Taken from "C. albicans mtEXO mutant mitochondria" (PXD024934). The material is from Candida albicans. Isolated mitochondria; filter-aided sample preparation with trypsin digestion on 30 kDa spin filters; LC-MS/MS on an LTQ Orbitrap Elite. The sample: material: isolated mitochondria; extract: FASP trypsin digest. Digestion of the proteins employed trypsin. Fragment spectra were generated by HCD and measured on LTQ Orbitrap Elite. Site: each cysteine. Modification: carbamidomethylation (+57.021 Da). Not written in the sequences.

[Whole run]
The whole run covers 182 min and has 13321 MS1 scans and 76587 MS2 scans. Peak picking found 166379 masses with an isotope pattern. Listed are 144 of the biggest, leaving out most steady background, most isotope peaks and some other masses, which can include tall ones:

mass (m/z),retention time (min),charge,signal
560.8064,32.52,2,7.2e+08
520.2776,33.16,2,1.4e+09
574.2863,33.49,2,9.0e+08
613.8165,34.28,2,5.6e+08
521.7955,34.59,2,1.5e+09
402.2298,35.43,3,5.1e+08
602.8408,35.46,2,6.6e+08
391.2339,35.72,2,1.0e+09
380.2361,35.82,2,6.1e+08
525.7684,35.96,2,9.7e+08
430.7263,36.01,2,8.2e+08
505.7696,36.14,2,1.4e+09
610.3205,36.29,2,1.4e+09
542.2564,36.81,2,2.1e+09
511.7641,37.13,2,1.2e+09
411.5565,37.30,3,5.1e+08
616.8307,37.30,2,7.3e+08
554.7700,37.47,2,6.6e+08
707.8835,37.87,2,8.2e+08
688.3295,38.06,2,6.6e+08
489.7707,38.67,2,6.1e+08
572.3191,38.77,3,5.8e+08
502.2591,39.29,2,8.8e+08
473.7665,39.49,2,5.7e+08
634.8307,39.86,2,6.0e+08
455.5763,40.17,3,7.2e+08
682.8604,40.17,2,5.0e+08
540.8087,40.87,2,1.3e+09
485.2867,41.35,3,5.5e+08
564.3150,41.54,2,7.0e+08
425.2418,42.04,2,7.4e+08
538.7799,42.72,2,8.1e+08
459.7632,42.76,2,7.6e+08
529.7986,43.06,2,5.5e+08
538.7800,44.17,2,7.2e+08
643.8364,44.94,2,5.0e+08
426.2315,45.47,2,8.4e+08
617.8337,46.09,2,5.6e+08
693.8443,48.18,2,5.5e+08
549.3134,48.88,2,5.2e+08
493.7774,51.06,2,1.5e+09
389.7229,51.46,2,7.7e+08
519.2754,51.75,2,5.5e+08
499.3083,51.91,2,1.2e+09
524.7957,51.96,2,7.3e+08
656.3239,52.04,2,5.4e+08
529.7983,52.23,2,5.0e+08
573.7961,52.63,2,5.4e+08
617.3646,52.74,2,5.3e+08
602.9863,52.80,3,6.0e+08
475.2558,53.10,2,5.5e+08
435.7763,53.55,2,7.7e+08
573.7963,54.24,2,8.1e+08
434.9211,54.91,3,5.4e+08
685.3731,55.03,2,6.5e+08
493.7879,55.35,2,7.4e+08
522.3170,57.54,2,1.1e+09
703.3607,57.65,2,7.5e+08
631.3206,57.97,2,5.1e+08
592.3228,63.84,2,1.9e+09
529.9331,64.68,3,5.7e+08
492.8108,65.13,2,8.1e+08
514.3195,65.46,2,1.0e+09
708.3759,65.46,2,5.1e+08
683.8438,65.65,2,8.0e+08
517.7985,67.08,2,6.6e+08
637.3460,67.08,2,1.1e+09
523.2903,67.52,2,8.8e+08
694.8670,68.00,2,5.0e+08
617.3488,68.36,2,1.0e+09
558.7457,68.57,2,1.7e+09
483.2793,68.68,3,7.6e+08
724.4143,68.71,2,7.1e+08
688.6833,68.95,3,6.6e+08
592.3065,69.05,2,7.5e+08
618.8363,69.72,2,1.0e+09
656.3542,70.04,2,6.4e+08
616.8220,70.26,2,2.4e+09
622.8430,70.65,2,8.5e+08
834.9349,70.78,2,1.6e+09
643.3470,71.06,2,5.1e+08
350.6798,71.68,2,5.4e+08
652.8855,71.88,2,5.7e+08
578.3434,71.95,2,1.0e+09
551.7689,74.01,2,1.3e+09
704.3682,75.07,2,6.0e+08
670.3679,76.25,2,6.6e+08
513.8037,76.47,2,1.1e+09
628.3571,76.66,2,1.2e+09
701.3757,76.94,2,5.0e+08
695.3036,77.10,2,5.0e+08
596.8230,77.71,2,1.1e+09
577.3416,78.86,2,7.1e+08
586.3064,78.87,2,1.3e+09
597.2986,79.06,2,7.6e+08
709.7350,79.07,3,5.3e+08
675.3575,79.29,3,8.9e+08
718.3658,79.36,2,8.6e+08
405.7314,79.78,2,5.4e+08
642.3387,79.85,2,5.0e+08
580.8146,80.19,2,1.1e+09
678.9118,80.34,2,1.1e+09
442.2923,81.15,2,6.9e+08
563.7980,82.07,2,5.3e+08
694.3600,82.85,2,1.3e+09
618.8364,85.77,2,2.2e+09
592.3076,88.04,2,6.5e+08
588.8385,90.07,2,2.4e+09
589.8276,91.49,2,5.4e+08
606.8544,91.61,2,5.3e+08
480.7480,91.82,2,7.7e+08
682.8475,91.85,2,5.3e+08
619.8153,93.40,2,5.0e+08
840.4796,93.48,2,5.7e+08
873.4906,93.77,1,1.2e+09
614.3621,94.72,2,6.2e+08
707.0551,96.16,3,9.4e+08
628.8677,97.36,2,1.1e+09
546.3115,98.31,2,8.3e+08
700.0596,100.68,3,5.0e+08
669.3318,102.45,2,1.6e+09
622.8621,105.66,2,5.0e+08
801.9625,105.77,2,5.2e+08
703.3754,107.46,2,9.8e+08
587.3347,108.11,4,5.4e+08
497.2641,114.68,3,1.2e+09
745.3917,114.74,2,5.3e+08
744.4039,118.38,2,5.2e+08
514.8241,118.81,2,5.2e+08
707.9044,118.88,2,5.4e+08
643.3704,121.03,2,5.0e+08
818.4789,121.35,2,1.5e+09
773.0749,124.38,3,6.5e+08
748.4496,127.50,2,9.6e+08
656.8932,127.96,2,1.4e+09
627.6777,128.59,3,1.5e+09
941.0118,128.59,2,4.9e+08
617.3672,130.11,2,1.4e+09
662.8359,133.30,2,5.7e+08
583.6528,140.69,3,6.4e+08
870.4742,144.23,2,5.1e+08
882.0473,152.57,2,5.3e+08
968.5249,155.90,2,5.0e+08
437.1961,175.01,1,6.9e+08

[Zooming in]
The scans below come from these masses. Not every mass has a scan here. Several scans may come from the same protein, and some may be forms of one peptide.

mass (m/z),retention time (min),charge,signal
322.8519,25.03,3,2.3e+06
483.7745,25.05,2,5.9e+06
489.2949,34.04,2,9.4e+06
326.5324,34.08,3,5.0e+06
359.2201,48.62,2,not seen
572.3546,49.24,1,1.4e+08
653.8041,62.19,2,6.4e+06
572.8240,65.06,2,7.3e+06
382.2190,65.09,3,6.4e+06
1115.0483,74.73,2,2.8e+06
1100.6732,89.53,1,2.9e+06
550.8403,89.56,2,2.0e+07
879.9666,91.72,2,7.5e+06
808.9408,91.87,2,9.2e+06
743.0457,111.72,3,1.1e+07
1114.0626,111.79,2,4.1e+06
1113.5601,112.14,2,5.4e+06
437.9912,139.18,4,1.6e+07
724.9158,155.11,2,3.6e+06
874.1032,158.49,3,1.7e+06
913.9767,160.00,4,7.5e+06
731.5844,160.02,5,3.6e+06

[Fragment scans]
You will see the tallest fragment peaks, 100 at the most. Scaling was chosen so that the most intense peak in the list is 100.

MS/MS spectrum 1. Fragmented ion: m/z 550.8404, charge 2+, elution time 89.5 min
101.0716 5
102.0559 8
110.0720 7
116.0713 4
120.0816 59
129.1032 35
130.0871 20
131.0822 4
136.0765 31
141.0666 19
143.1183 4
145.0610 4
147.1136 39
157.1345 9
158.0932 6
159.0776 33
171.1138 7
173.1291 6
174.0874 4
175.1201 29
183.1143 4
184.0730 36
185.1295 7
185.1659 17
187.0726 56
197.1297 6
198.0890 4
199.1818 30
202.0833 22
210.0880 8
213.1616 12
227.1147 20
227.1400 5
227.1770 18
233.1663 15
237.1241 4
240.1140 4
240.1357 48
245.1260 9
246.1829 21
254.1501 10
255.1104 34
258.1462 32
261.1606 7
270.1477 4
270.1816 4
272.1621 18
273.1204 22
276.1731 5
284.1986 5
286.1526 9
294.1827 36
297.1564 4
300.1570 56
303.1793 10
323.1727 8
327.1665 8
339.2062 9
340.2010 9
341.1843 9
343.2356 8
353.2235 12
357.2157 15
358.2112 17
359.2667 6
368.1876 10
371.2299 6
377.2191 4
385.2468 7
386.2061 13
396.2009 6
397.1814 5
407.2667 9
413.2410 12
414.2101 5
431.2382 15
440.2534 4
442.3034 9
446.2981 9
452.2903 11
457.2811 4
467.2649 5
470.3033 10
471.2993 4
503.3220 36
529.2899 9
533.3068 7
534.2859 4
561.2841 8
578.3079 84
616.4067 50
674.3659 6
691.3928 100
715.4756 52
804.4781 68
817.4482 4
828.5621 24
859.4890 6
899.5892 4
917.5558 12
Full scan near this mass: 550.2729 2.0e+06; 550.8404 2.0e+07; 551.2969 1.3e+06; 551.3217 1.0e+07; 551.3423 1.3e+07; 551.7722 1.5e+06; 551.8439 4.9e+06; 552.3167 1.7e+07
Putative peptide: GGSALVLGSIVK (almost certain, 99%)
Fragment annotation: y1-H2O at 129.10; y1-NH3 at 130.09; y1 at 147.11; a3 at 174.09; b3-H2O at 184.07; b3 at 202.08; internal LGS-H2O at 240.14; a4 at 245.13; y2 at 246.18; internal SAL-H2O at 254.15; b4-H2O at 255.11; internal LGS at 258.15; internal VLG at 270.18; internal SAL at 272.16; b4 at 273.12; internal ALV at 284.20; internal VLGS at 357.22; a5 at 358.21; y3 at 359.27; internal SALV at 371.23; b5 at 386.21; y4 at 446.30; b6-H2O at 467.26; y5 at 503.32; y6 at 616.41; y7 at 715.48; y8 at 828.56; y9 at 899.59

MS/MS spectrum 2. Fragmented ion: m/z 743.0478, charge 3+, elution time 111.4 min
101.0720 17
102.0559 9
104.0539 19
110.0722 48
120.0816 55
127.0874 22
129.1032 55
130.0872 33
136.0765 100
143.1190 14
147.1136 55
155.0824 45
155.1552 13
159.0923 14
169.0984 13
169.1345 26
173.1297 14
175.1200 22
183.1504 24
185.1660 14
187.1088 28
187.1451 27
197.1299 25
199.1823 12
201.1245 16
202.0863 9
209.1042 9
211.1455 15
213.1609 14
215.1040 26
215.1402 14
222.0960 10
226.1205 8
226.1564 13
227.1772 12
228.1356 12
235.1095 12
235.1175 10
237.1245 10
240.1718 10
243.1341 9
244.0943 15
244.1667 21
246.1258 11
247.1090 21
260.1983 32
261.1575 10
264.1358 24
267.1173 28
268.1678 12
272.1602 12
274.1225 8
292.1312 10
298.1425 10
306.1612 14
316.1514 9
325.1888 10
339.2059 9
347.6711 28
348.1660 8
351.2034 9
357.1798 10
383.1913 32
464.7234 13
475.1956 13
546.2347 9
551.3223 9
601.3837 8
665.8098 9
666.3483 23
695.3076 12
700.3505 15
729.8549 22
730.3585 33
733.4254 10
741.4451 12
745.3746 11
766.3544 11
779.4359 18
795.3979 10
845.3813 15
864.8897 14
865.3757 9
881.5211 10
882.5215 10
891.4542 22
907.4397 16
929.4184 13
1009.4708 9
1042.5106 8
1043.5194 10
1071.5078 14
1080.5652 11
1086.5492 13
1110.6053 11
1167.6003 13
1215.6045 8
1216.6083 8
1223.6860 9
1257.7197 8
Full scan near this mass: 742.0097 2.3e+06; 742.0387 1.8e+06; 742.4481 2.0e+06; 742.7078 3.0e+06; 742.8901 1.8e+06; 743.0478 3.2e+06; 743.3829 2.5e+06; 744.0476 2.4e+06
Putative peptide: QYVSPHAYLSSDVIDQYIK picked at isotope +1 (highly likely, 90%)
Fragment annotation: a1 at 101.07; imm. H at 110.07; y1-H2O at 129.10; y1-NH3 at 130.09; imm. Y at 136.08; y1 at 147.11; y2 at 260.20; a2 at 264.14; b2-H2O at 274.12; b2 at 292.13; b6-H2O^2 at 347.67; b6-NH3^2 at 348.17; internal IDQ at 357.18; b7-H2O^2 at 383.19; b8-H2O^2 at 464.72; y4 at 551.32; b12-H2O^2 at 665.81; y5 at 666.35; b7-NH3 at 766.35; y6 at 779.44; b8-NH3 at 929.42; b9-NH3 at 1042.51; b9-NH3+i at 1043.52; y9 at 1080.57; y10 at 1167.60

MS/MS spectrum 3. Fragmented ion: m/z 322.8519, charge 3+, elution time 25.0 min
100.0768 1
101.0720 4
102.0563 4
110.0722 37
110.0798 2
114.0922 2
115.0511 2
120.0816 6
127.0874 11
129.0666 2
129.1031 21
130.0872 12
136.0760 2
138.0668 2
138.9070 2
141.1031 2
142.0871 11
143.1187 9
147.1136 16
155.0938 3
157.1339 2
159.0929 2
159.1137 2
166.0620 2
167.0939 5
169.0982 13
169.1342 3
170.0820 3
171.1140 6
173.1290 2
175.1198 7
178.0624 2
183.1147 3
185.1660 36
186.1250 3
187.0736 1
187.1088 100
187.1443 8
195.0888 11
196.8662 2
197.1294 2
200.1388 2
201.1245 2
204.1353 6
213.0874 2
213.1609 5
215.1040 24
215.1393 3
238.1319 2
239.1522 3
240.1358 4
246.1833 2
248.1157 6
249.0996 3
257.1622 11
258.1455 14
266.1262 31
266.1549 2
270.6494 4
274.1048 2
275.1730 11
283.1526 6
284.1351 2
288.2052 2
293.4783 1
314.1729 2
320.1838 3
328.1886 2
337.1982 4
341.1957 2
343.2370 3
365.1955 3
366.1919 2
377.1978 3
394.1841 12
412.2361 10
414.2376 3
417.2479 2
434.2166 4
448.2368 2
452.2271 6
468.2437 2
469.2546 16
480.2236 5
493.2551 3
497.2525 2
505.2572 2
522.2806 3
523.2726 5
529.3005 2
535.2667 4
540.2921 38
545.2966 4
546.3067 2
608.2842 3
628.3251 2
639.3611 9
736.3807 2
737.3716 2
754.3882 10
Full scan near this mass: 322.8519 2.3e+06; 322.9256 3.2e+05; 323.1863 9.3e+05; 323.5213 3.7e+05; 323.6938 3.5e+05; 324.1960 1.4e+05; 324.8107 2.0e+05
Putative peptide: LVDVAGHQK (almost certain, 99%)
Fragment annotation: imm. Q at 101.07; imm. H at 110.07; y1-H2O at 129.10; y1-NH3 at 130.09; y1 at 147.11; a2 at 185.17; b2 at 213.16; y2-H2O at 257.16; y2-NH3 at 258.15; internal AGH at 266.13; y5^2 at 270.65; y2 at 275.17; internal VDV at 314.17; y6^2 at 320.18; b3 at 328.19; internal VAGH at 365.20; internal AGHQ at 394.18; y3 at 412.24; y4-NH3 at 452.23; y4 at 469.25; y5 at 540.29; y6 at 639.36; y7-H2O at 736.38; y7 at 754.39

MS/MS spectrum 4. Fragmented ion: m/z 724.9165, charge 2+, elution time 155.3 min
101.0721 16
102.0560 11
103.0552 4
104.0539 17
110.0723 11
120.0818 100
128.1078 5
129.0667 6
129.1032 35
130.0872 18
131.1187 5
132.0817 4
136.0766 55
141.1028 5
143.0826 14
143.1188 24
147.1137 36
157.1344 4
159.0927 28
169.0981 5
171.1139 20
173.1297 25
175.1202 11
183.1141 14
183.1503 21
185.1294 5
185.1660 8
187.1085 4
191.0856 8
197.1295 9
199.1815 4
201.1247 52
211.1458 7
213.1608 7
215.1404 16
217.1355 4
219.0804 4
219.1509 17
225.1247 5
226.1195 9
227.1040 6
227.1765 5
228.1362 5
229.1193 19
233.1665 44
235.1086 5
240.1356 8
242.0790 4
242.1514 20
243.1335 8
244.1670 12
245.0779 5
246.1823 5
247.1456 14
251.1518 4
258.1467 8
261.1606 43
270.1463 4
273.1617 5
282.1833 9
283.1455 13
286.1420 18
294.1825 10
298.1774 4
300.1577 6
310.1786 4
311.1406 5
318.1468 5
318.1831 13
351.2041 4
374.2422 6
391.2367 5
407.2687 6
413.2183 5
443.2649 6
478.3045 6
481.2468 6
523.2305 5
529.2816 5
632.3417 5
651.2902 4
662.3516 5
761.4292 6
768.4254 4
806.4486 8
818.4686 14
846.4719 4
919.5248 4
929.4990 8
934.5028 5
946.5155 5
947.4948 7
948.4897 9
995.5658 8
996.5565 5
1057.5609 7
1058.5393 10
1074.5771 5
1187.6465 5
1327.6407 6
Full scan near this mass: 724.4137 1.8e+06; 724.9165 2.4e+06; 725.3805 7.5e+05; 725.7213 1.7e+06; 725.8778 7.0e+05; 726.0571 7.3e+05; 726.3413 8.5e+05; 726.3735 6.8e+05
Putative peptide: LFLQQGPWALFK picked at isotope +1 (almost certain, 99%)
Fragment annotation: imm. Q at 101.07; imm. F at 120.08; y1-H2O at 129.10; y1-NH3 at 130.09; y1 at 147.11; imm. W at 159.09; a2 at 233.17; b2 at 261.16; y2 at 294.18; b3 at 374.24; y3 at 407.27; y4 at 478.30; y9-NH3^2 at 529.28; y6 at 761.43; y7 at 818.47; y8-NH3 at 929.50; y8 at 946.52; y9-NH3 at 1057.56; y9 at 1074.58; y10 at 1187.65

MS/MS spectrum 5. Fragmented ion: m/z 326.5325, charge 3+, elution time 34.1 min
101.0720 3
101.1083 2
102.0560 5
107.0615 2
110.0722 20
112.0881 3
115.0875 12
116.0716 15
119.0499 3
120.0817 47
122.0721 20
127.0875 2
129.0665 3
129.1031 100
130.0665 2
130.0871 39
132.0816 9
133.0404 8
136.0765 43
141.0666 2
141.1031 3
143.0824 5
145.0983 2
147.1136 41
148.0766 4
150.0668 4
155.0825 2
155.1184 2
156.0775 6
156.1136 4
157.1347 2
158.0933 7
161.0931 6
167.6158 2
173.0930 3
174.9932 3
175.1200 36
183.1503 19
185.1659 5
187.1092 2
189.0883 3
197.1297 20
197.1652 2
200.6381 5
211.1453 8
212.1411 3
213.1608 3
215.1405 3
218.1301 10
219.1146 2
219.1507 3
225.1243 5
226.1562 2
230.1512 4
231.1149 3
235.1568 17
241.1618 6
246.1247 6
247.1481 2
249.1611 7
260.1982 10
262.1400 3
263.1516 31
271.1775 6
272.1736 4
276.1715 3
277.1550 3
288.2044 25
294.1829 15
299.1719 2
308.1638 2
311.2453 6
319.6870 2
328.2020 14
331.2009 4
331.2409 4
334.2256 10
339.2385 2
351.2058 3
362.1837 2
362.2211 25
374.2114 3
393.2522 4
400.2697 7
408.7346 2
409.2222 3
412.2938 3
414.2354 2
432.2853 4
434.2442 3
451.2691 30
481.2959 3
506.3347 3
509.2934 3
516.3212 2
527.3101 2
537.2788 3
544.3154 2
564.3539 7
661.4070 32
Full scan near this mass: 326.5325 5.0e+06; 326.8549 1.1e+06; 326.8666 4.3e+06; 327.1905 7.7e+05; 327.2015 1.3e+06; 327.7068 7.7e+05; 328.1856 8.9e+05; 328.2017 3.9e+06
Putative peptide: STKPIYLR (almost certain, 99%)
Fragment annotation: imm. K at 101.11; imm. R-NH3 at 112.09; imm. Y at 136.08; y1-NH3 at 158.09; a2 at 161.09; y1 at 175.12; b2 at 189.09; y2-NH3 at 271.18; y2 at 288.20; b3-H2O at 299.17; internal KPI at 339.24; internal PIY at 374.21; b4 at 414.24; y3-NH3 at 434.24; y3 at 451.27; y4 at 564.35; y5 at 661.41

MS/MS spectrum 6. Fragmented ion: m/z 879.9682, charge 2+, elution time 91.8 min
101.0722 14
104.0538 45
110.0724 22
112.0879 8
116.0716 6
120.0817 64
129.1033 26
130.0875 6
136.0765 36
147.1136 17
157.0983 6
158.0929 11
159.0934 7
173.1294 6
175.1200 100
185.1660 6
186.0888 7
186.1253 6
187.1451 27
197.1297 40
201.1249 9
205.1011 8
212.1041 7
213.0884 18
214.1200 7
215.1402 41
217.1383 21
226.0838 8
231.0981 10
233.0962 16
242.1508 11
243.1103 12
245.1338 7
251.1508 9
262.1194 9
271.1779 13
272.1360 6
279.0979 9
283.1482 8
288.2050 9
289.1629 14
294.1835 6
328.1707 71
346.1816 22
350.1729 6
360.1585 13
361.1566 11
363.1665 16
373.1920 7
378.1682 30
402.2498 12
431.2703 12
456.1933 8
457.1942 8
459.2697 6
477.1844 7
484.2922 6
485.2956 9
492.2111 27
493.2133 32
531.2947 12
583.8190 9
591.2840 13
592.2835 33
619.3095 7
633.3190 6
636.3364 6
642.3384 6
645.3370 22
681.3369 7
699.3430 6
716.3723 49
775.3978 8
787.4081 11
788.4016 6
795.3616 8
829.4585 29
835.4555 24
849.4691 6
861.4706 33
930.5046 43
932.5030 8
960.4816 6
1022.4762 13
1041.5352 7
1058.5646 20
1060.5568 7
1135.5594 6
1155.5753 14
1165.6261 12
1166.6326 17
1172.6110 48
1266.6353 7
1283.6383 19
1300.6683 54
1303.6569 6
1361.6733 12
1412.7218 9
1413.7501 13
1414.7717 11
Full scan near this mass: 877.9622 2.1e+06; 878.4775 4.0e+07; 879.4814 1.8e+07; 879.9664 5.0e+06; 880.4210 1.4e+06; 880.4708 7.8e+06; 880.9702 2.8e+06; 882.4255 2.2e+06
Putative peptide: ITMIQNQTLANELNR (almost certain, 99%)
Fragment annotation: imm. Q at 101.07; imm. M at 104.05; imm. R-NH3 at 112.09; y1-NH3 at 158.09; y1 at 175.12; internal AN at 186.09; a2 at 187.15; b2-H2O at 197.13; internal TM-CO at 205.10; b2 at 215.14; internal MI-CO at 217.14; internal TM at 233.10; internal IQ at 242.15; internal QN at 243.11; internal MI at 245.13; y2-NH3 at 272.14; y2 at 289.16; b3-H2O at 328.17; b3 at 346.18; internal MIQ at 373.19; y3 at 402.25; a4 at 431.27; b4 at 459.27; y4 at 531.29; y5 at 645.34; y6-NH3 at 699.34; y6 at 716.37; y7 at 829.46; y8 at 930.50; y9-NH3 at 1041.54; y9 at 1058.56; y10-NH3 at 1155.58; y10 at 1172.61; y11-NH3 at 1283.64; y11 at 1300.67; y12 at 1413.75

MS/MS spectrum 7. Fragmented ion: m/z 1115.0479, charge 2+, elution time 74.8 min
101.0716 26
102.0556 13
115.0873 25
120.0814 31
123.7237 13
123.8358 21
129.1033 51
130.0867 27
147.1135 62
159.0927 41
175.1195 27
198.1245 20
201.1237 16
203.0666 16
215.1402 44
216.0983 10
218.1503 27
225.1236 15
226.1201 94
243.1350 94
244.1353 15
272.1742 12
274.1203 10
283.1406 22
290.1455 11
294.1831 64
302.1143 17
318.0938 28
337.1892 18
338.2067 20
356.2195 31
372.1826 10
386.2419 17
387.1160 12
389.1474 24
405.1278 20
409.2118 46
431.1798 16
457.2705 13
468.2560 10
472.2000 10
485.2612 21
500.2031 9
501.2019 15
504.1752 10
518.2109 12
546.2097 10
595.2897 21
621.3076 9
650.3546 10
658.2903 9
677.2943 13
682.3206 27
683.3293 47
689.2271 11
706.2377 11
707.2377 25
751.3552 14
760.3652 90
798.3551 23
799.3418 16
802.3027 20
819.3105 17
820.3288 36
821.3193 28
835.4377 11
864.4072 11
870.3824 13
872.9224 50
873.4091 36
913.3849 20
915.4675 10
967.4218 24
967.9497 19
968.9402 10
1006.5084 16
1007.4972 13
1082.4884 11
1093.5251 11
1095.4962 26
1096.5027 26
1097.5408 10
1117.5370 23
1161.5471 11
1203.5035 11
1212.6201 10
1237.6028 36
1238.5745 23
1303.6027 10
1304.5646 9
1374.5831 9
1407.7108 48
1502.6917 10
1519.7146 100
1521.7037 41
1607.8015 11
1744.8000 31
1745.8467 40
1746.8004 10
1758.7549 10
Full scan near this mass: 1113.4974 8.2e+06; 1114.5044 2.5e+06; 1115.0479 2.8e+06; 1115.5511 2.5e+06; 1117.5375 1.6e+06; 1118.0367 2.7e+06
Putative peptide: ELLEPQPGQGSSGGGGQGFEVAK (almost certain, 99%)
Fragment annotation: imm. Q at 101.07; a1 at 102.06; imm. F at 120.08; y1-H2O at 129.10; y1-NH3 at 130.09; y1 at 147.11; y2-NH3 at 201.12; a2 at 215.14; y2 at 218.15; b2-H2O at 225.12; b2 at 243.14; internal QPG at 283.14; b3-H2O at 338.21; b3 at 356.22; a4 at 457.27; b4 at 485.26; y6 at 650.35; y15^2 at 683.33; y17-H2O^2 at 751.36; y17^2 at 760.37; y8 at 835.44; y19-NH3^2 at 864.41; y19^2 at 872.92; y11 at 1006.51; y12 at 1093.53; y14 at 1237.60; y17-NH3 at 1502.69; y17 at 1519.71; y19 at 1744.80

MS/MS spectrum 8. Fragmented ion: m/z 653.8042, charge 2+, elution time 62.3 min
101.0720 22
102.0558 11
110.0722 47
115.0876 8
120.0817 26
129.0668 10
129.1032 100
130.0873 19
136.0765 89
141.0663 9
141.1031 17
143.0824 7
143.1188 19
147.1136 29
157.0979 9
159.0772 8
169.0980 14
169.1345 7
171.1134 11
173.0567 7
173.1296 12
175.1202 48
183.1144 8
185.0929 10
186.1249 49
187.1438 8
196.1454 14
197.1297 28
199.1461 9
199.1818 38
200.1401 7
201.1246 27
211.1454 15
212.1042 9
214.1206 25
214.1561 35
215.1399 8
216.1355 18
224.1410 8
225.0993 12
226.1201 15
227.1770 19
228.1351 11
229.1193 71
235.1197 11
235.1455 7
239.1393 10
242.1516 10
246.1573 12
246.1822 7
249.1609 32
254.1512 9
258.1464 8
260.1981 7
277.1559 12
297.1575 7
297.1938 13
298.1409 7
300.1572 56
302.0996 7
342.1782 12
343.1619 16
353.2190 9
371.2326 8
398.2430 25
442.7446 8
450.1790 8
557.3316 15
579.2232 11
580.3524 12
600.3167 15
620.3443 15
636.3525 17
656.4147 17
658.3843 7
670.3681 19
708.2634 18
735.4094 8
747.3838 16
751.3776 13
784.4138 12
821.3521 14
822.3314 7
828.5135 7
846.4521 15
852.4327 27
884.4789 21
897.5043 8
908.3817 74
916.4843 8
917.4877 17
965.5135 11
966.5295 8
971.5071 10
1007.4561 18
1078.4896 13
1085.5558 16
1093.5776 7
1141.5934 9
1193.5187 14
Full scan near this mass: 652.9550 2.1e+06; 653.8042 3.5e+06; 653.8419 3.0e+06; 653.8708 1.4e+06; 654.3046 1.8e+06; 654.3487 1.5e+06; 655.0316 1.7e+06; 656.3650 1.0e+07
Putative peptide: IDAVSLEECDR (almost certain, 99%)
Fragment annotation: imm. E at 102.06; y1 at 175.12; a2 at 201.12; b2 at 229.12; internal AVS at 258.15; b3 at 300.16; internal AVSL at 371.23; y3 at 450.18; y4 at 579.22; y5 at 708.26; y6 at 821.35; y7 at 908.38; y8 at 1007.46; y9 at 1078.49; y10 at 1193.52

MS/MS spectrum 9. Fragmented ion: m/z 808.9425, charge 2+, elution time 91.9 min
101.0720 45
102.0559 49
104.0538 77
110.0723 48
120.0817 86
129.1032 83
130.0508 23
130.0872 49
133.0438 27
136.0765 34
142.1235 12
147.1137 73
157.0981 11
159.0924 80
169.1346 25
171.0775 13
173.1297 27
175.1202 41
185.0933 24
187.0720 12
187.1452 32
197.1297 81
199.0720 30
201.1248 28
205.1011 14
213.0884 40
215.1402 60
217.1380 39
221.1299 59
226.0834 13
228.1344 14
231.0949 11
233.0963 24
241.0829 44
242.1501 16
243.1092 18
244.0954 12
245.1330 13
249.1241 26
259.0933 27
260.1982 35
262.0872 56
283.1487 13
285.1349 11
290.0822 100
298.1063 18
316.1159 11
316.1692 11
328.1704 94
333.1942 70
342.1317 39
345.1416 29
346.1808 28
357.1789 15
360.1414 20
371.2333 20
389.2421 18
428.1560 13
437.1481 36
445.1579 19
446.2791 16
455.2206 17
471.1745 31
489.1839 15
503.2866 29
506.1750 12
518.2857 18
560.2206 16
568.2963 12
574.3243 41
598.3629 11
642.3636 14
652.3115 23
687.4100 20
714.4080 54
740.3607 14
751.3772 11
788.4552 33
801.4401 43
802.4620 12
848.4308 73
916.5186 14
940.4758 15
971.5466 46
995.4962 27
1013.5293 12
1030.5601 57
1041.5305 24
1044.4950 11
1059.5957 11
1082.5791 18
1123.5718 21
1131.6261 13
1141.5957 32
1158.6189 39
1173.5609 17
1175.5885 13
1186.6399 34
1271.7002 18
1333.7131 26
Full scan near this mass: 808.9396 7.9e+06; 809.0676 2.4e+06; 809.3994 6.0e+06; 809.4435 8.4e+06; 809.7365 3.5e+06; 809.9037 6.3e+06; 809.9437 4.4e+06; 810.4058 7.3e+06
Putative peptide: ITMIQNQTLANELK (almost certain, 99%)
Fragment annotation: imm. Q at 101.07; imm. E at 102.06; imm. M at 104.05; y1-H2O at 129.10; y1-NH3 at 130.09; y1 at 147.11; a2 at 187.15; b2-H2O at 197.13; b2 at 215.14; y2 at 260.20; b3-H2O at 328.17; b3 at 346.18; internal NEL at 357.18; y3-H2O at 371.23; y3 at 389.24; y4 at 503.29; y5 at 574.32; y6 at 687.41; y7 at 788.46; y8 at 916.52; y9-NH3 at 1013.53; y9 at 1030.56; y10-NH3 at 1141.60; y10 at 1158.62; y11 at 1271.70

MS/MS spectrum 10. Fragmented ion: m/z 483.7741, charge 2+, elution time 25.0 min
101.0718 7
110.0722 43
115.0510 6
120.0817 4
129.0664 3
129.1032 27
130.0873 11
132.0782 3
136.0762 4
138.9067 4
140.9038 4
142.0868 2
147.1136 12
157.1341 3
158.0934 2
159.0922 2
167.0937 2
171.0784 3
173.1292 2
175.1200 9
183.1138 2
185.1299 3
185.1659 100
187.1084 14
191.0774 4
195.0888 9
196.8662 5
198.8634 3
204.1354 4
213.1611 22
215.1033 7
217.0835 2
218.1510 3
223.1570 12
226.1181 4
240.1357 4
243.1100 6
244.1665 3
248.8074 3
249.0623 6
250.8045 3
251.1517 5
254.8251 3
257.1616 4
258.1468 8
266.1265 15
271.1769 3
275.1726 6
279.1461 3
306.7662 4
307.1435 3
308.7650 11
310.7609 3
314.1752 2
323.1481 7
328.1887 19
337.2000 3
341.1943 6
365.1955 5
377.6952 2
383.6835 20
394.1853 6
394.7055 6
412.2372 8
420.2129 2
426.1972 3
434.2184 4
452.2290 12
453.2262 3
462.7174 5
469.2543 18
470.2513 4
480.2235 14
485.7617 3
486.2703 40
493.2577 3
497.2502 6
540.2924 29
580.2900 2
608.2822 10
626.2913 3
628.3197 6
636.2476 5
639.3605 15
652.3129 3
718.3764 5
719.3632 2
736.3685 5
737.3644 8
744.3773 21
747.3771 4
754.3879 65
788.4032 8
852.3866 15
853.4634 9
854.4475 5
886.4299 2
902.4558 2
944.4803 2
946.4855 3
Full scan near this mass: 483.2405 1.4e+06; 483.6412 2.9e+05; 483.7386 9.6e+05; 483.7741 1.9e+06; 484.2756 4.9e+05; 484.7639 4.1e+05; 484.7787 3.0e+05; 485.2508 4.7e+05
Same neutral mass as scan 3, in a different charge state and at about the same time. Recurring here: that scan's b3, y1, y2, y3, y4, y5, y6 and y7.
Putative peptide: LVDVAGHQK (almost certain, 99%)
Fragment annotation: imm. Q at 101.07; imm. H at 110.07; internal AG at 129.07; y1-H2O at 129.10; y1-NH3 at 130.09; y1 at 147.11; internal GH-CO at 167.09; a2 at 185.17; internal VD-CO at 187.11; internal GH at 195.09; b2 at 213.16; internal VD at 215.10; y2-H2O at 257.16; y2-NH3 at 258.15; internal HQ at 266.13; y2 at 275.17; internal VDV at 314.18; internal GHQ at 323.15; b3 at 328.19; internal VAGH at 365.20; y7^2 at 377.70; internal AGHQ at 394.19; y3 at 412.24; y4-NH3 at 452.23; y4 at 469.25; y5 at 540.29; y6 at 639.36; y7-NH3 at 737.36; y7 at 754.39; y8 at 853.46

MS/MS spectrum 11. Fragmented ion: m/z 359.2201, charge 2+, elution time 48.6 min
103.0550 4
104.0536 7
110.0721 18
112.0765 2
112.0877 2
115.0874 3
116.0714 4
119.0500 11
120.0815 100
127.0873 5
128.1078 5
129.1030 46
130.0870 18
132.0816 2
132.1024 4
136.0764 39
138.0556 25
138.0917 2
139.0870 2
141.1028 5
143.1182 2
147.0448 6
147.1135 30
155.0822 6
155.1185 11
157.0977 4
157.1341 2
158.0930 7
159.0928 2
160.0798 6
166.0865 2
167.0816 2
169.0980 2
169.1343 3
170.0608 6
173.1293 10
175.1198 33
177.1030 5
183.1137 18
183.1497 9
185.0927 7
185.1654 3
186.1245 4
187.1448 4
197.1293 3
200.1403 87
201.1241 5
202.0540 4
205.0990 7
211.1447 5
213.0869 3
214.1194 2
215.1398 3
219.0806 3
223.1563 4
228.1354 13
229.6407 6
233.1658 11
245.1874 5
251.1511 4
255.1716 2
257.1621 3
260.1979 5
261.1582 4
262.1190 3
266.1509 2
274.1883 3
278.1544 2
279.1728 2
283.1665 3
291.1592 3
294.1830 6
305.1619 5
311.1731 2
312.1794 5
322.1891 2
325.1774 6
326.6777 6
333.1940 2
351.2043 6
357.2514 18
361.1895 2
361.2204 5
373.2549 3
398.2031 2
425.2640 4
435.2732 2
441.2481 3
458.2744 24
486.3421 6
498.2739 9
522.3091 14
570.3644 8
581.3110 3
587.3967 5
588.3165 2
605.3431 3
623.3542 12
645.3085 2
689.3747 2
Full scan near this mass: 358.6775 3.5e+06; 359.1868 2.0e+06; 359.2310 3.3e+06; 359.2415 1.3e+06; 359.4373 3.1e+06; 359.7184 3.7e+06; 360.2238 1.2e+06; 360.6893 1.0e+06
Putative peptide: FGGVPIK (almost certain, 98%)
Fragment annotation: imm. F at 120.08; y1-H2O at 129.10; y1-NH3 at 130.09; y1 at 147.11; a2 at 177.10; b2 at 205.10; internal GGV at 214.12; y2 at 260.20; b3 at 262.12; internal GGVP at 311.17; a4 at 333.19; y3 at 357.25; b4 at 361.19; y6 at 570.36

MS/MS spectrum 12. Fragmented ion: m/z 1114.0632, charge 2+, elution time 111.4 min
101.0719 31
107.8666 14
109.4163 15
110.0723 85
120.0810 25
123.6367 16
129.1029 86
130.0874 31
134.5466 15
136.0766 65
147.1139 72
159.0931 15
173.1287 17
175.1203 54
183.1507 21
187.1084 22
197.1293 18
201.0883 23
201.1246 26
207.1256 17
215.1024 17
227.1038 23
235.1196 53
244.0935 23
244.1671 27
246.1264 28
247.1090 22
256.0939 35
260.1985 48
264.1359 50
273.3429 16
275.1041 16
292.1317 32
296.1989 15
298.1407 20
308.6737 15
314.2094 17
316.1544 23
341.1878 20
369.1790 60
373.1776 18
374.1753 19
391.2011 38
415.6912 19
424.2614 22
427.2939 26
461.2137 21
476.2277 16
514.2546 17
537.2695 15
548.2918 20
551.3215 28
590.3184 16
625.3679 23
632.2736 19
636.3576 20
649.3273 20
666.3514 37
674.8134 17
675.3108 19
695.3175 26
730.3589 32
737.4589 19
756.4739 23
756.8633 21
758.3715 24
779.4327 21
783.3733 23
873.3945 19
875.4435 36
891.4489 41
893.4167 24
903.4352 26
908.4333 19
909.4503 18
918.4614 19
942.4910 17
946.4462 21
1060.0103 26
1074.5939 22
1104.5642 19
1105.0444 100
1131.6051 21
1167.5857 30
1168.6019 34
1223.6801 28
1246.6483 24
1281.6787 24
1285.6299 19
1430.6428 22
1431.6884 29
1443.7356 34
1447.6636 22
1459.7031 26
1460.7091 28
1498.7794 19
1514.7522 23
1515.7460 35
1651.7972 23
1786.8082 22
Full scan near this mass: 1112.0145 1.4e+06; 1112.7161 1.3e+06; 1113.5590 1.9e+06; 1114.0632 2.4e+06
Putative peptide: QYVSPHAYLSSDVIDQYIK picked at isotope +1 (almost certain, 99%)
Fragment annotation: a1 at 101.07; imm. H at 110.07; y1-H2O at 129.10; y1-NH3 at 130.09; imm. Y at 136.08; y1 at 147.11; y2 at 260.20; a2 at 264.14; b2-NH3 at 275.10; b2 at 292.13; b3-NH3 at 374.18; b3 at 391.20; y4 at 551.32; y5-NH3 at 649.33; y5 at 666.35; b12^2 at 674.81; b12^2+i at 675.31; b6-NH3 at 695.32; y6 at 779.43; b7 at 783.37; b16-H2O^2 at 893.42; y16-H2O^2 at 909.45; y16^2 at 918.46; b8 at 946.45; p-H2O^2 at 1104.56; p-NH3^2 at 1105.04; y10 at 1167.59; b13-NH3 at 1430.64; y12 at 1443.74; b13 at 1447.66; y13 at 1514.75; y13+i at 1515.75; b16-NH3 at 1786.81

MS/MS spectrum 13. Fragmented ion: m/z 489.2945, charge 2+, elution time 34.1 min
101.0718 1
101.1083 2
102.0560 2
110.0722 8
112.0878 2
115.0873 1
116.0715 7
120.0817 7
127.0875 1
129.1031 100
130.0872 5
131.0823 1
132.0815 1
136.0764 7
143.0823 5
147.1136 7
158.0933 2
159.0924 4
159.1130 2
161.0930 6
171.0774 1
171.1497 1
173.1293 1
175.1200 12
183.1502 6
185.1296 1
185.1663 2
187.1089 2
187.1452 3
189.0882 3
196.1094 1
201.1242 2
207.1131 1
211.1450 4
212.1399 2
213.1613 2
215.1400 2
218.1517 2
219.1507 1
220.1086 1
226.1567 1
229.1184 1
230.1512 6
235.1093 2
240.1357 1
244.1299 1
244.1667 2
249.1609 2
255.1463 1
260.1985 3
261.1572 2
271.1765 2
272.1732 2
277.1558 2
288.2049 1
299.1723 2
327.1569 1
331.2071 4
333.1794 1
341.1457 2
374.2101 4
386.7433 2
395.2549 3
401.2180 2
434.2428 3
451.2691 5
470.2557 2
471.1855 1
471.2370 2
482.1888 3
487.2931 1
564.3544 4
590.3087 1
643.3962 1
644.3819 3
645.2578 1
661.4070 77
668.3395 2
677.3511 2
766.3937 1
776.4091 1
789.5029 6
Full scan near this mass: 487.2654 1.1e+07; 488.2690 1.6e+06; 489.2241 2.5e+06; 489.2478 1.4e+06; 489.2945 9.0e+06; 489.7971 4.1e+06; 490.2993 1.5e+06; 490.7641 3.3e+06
Same neutral mass as scan 5, in a different charge state and at about the same time. Shared peaks include that scan's b2, y1, y2, y3, y4 and y5.
Putative peptide: STKPIYLR (almost certain, 99%)
Fragment annotation: imm. K at 101.11; imm. R-NH3 at 112.09; imm. Y at 136.08; y1-NH3 at 158.09; a2 at 161.09; b2-H2O at 171.08; y1 at 175.12; b2 at 189.09; y2-NH3 at 271.18; y2 at 288.20; b3-H2O at 299.17; y5^2 at 331.21; internal PIY at 374.21; y6-NH3^2 at 386.74; y6^2 at 395.25; y3-NH3 at 434.24; y3 at 451.27; internal PIYL at 487.29; y4 at 564.35; y5-NH3 at 644.38; y5 at 661.41; y6 at 789.50

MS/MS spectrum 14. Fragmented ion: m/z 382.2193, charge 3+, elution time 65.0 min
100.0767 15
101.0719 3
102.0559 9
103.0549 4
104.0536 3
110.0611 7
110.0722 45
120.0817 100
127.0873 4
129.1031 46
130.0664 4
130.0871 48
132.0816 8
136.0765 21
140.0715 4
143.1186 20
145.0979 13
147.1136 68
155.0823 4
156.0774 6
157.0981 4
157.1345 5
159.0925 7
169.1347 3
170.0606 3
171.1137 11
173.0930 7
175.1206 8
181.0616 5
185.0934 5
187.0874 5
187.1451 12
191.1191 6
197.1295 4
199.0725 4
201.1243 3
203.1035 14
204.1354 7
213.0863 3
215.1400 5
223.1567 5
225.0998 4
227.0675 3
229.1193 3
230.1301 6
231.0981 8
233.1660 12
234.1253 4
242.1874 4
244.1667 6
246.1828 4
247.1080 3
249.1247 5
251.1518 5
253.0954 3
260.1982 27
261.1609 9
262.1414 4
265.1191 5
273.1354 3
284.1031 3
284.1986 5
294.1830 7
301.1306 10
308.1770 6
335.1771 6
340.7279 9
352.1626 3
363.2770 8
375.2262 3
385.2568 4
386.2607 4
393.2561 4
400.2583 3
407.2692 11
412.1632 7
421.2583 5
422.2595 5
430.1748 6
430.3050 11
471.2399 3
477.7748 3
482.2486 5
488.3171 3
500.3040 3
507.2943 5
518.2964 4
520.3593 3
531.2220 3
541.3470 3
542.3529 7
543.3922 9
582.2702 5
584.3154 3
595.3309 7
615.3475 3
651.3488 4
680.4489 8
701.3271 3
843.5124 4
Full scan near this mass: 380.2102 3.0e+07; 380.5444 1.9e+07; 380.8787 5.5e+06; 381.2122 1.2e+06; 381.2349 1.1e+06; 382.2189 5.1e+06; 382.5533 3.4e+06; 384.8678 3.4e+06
Putative peptide: ATEYHIGLLK (almost certain, 99%)
Fragment annotation: imm. E at 102.06; imm. H at 110.07; y1-H2O at 129.10; y1-NH3 at 130.09; imm. Y at 136.08; a2 at 145.10; y1 at 147.11; b2-H2O at 155.08; b2 at 173.09; y3^2 at 187.15; y2-H2O at 242.19; y2 at 260.20; internal IGL at 284.20; y6^2 at 340.73; internal EYH-H2O at 412.16; internal HIGL at 421.26; y7^2 at 422.26; internal EYH at 430.17; y4 at 430.31; internal YHIG at 471.24; y8-H2O^2 at 477.77; internal TEYH at 531.22; y5 at 543.39; y6 at 680.45; y7 at 843.51

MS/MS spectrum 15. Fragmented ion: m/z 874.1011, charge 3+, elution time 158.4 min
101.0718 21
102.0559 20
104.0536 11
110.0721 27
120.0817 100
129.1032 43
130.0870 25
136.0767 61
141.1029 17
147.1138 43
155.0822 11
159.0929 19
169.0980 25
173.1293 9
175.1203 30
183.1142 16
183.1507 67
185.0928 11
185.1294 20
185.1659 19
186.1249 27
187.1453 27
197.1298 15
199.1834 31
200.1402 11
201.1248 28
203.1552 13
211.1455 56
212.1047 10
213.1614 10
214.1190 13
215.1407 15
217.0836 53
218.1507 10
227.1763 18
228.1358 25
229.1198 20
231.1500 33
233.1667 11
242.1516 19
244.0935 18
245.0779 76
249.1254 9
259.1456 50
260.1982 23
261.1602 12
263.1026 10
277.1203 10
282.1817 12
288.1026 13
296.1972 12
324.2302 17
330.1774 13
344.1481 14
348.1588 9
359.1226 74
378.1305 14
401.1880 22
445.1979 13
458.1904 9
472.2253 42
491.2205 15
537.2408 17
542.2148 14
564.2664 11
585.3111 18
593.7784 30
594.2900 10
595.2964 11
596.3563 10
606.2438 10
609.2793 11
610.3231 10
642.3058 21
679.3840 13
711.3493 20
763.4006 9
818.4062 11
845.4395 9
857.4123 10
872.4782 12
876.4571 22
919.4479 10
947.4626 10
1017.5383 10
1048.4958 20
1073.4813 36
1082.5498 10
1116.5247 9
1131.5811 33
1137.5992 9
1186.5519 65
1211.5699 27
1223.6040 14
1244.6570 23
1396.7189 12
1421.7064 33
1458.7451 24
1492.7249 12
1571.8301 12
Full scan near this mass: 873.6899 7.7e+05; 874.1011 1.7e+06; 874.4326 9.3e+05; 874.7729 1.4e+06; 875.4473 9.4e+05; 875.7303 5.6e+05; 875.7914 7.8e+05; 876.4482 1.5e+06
Putative peptide: DENVTIDDFIDVINDQHITYIK (highly likely, 90%)
Fragment annotation: imm. Q at 101.07; imm. E at 102.06; imm. H at 110.07; imm. F at 120.08; y1-H2O at 129.10; y1-NH3 at 130.09; imm. Y at 136.08; y1 at 147.11; a2 at 217.08; b2 at 245.08; y2 at 260.20; internal IDD at 344.15; b3 at 359.12; internal DDF at 378.13; internal TIDD at 445.20; b4 at 458.19; b5-NH3 at 542.21; y8 at 1017.54; y9 at 1131.58; y10 at 1244.66; y12 at 1458.75; y13 at 1571.83

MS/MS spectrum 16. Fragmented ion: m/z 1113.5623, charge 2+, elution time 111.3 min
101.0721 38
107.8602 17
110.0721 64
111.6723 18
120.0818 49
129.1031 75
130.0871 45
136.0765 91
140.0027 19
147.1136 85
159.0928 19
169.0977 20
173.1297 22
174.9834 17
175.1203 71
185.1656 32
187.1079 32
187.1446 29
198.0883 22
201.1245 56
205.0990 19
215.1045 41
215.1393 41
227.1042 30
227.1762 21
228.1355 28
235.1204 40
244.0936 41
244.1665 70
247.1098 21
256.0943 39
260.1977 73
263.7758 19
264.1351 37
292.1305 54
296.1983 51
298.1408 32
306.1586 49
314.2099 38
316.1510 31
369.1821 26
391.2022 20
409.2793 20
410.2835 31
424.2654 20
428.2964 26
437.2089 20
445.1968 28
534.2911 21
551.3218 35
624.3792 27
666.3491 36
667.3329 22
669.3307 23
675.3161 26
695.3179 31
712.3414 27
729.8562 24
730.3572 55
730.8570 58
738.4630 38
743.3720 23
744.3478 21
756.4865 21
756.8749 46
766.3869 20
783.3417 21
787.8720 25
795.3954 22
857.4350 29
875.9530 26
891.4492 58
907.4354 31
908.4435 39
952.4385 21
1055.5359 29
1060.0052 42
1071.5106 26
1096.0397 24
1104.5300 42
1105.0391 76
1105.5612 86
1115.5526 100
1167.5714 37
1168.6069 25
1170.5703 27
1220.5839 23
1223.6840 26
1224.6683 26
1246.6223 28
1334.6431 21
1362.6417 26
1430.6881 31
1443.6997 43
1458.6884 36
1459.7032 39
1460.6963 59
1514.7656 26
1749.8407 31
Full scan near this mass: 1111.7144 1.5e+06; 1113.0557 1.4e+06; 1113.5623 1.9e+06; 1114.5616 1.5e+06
Putative peptide: QYVSPHAYLSSDVIDQYIK (highly likely, 90%)
Fragment annotation: a1 at 101.07; imm. H at 110.07; y1-H2O at 129.10; y1-NH3 at 130.09; imm. Y at 136.08; y1 at 147.11; y2 at 260.20; a2 at 264.14; b2 at 292.13; internal PHA at 306.16; b3 at 391.20; y4-NH3 at 534.29; y4 at 551.32; y5 at 666.35; b6-NH3 at 695.32; b6 at 712.34; p-NH3^2 at 1105.04

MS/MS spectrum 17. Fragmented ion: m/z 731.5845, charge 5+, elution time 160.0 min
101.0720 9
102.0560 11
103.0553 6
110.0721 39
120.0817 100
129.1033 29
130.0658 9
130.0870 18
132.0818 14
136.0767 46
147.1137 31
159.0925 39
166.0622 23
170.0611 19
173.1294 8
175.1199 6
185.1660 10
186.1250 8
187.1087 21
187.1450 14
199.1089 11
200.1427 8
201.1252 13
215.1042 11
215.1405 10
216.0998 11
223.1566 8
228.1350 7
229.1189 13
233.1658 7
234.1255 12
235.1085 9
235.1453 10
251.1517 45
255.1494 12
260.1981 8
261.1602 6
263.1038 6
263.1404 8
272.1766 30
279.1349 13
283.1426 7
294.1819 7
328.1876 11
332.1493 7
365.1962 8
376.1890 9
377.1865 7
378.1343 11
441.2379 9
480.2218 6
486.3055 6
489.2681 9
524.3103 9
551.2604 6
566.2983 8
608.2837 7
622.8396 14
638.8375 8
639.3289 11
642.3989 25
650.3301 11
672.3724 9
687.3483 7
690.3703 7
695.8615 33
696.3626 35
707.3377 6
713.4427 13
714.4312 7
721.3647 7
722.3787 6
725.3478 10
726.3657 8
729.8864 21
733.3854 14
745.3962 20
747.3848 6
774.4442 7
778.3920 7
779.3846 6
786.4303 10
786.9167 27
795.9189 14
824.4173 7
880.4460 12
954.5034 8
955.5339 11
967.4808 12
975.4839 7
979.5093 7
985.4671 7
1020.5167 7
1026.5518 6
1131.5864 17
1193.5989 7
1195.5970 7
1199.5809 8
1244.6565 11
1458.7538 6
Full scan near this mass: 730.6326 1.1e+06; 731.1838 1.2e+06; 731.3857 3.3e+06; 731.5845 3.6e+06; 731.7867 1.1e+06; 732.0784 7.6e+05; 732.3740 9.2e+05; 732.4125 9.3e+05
Putative peptide: IHNADVLIRDENVTIDDFIDVINDQHITYIK picked at isotope +2 (almost certain, 99%)
Fragment annotation: imm. Q at 101.07; imm. E at 102.06; imm. H at 110.07; imm. F at 120.08; y1-H2O at 129.10; y1-NH3 at 130.09; imm. Y at 136.08; y1 at 147.11; internal VT-CO at 173.13; internal DV-CO at 187.11; internal TI-CO at 187.15; internal VT at 201.13; internal DV at 215.10; internal TI at 215.14; a2 at 223.16; internal IN at 228.14; internal ID at 229.12; internal FI-CO at 233.17; internal DF-CO at 235.11; b2 at 251.15; y2 at 260.20; internal FI at 261.16; internal DF at 263.10; internal DVL at 328.19; b3 at 365.20; internal DFI at 376.19; internal DDF at 378.13; y4 at 524.31; b5 at 551.26; y9^2 at 566.30; y10^2 at 622.84; b11^2 at 638.84; b6 at 650.33; y11^2 at 672.37; b12-NH3^2 at 687.35; b12^2 at 695.86; b12^2+i at 696.36; y12^2 at 729.89; b13^2 at 745.40; y13^2 at 786.43; b14-H2O^2 at 786.92; b14^2 at 795.92; b17^2 at 967.48; y9 at 1131.59

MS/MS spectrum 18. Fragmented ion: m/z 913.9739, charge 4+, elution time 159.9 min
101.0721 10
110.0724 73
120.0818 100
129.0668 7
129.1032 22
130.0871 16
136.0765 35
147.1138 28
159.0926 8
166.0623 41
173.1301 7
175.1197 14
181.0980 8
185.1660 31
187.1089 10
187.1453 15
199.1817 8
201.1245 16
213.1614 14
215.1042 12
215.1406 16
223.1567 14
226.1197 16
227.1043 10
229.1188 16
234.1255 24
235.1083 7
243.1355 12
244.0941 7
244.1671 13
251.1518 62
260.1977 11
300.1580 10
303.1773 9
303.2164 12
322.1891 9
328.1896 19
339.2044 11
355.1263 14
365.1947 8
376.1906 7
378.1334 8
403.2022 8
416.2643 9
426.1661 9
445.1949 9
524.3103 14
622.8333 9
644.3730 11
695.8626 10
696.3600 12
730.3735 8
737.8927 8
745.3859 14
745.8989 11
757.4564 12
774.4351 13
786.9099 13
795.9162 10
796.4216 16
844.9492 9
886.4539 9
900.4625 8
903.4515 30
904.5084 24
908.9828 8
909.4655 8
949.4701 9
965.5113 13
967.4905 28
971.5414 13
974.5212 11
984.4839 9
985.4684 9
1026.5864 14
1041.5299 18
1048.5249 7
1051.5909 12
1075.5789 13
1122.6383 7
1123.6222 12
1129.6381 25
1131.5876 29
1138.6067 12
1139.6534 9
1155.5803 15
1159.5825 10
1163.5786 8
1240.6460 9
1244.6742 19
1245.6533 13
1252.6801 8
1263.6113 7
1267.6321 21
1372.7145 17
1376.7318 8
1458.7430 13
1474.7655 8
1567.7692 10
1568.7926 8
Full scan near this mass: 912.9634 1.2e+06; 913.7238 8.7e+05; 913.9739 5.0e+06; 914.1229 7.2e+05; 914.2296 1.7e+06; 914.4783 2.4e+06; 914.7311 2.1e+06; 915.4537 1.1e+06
Putative peptide: IHNADVLIRDENVTIDDFIDVINDQHITYIK picked at isotope +1 (more likely than not, 65%) / IHNADVLIRDEN[Deamidated]VTIDDFIDVINDQHITYIK (less likely, 10%)
Fragment annotation, assuming the first: imm. Q at 101.07; imm. H at 110.07; imm. F at 120.08; y1-H2O at 129.10; y1-NH3 at 130.09; imm. Y at 136.08; y1 at 147.11; a2 at 223.16; b2 at 251.15; y2 at 260.20; internal DVL at 328.19; b3 at 365.19; internal DFI at 376.19; internal DDF at 378.13; internal TIDD at 445.19; y4 at 524.31; y10^2 at 622.83; b12^2 at 695.86; b12^2+i at 696.36; b13^2 at 745.39; b14-H2O^2 at 786.91; b14^2 at 795.92; b14^2+i at 796.42; p-NH3^4 at 909.47; b17^2 at 967.49; y9 at 1131.59; y10 at 1244.67; b12-H2O at 1372.71; y12 at 1458.74

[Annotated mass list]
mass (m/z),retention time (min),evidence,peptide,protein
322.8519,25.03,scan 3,LVDVAGHQK,Mitochondrial thiamine pyrophosphate carrier 1 (Q5A7A9)
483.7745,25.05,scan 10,LVDVAGHQK,Mitochondrial thiamine pyrophosphate carrier 1 (Q5A7A9)
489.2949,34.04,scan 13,STKPIYLR,Mitochondrial thiamine pyrophosphate carrier 1 (Q5A7A9)
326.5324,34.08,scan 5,STKPIYLR,Mitochondrial thiamine pyrophosphate carrier 1 (Q5A7A9)
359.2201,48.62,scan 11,FGGVPIK,Mitochondrial thiamine pyrophosphate carrier 1 (Q5A7A9)
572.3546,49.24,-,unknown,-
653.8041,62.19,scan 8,IDAVSLEECDR,Ribosome-interacting GTPase 2 (Q5AK43)
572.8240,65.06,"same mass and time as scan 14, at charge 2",ATEYHIGLLK,Ribosome-interacting GTPase 2 (Q5AK43)
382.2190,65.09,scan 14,ATEYHIGLLK,Ribosome-interacting GTPase 2 (Q5AK43)
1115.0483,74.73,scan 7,ELLEPQPGQGSSGGGGQGFEVAK,Ribosome-interacting GTPase 2 (Q5AK43)
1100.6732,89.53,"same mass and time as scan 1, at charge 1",GGSALVLGSIVK,Mitochondrial thiamine pyrophosphate carrier 1 (Q5A7A9)
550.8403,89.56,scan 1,GGSALVLGSIVK,Mitochondrial thiamine pyrophosphate carrier 1 (Q5A7A9)
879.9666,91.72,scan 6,ITMIQNQTLANELNR,a variant or close relative of Mitochondrial thiamine pyrophosphate carrier 1 (Q5A7A9)
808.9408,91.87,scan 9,ITMIQNQTLANELK,Mitochondrial thiamine pyrophosphate carrier 1 (Q5A7A9)
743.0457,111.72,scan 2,QYVSPHAYLSSDVIDQYIK picked at isotope +1,Mitochondrial thiamine pyrophosphate carrier 1 (Q5A7A9)
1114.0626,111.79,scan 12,QYVSPHAYLSSDVIDQYIK picked at isotope +1,Mitochondrial thiamine pyrophosphate carrier 1 (Q5A7A9)
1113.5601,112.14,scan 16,QYVSPHAYLSSDVIDQYIK,Mitochondrial thiamine pyrophosphate carrier 1 (Q5A7A9)
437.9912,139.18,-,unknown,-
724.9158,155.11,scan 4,LFLQQGPWALFK picked at isotope +1,Mitochondrial thiamine pyrophosphate carrier 1 (Q5A7A9)
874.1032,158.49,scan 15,DENVTIDDFIDVINDQHITYIK,Ribosome-interacting GTPase 2 (Q5AK43)
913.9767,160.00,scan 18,IHNADVLIRDENVTIDDFIDVINDQHITYIK picked at isotope +1 (uncertain),"Ribosome-interacting GTPase 2 (Q5AK43), if the peptide is right"
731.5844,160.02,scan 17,IHNADVLIRDENVTIDDFIDVINDQHITYIK picked at isotope +2,Ribosome-interacting GTPase 2 (Q5AK43)

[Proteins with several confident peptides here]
- Scans 1, 2, 3, 4, 5, 6, 9, 10, 11, 12, 13 and 16: 8 peptides of Mitochondrial thiamine pyrophosphate carrier 1 (CAALFM_C107820WA, Q5A7A9) or of its close relatives.
- Scans 7, 8, 14, 15 and 17: 5 peptides of Ribosome-interacting GTPase 2 (CAALFM_C504900CA, Q5AK43). These scans cover residues 22-31, 40-62, 215-245 and 253-263 of its 369 residues. Scan 18 may belong here too.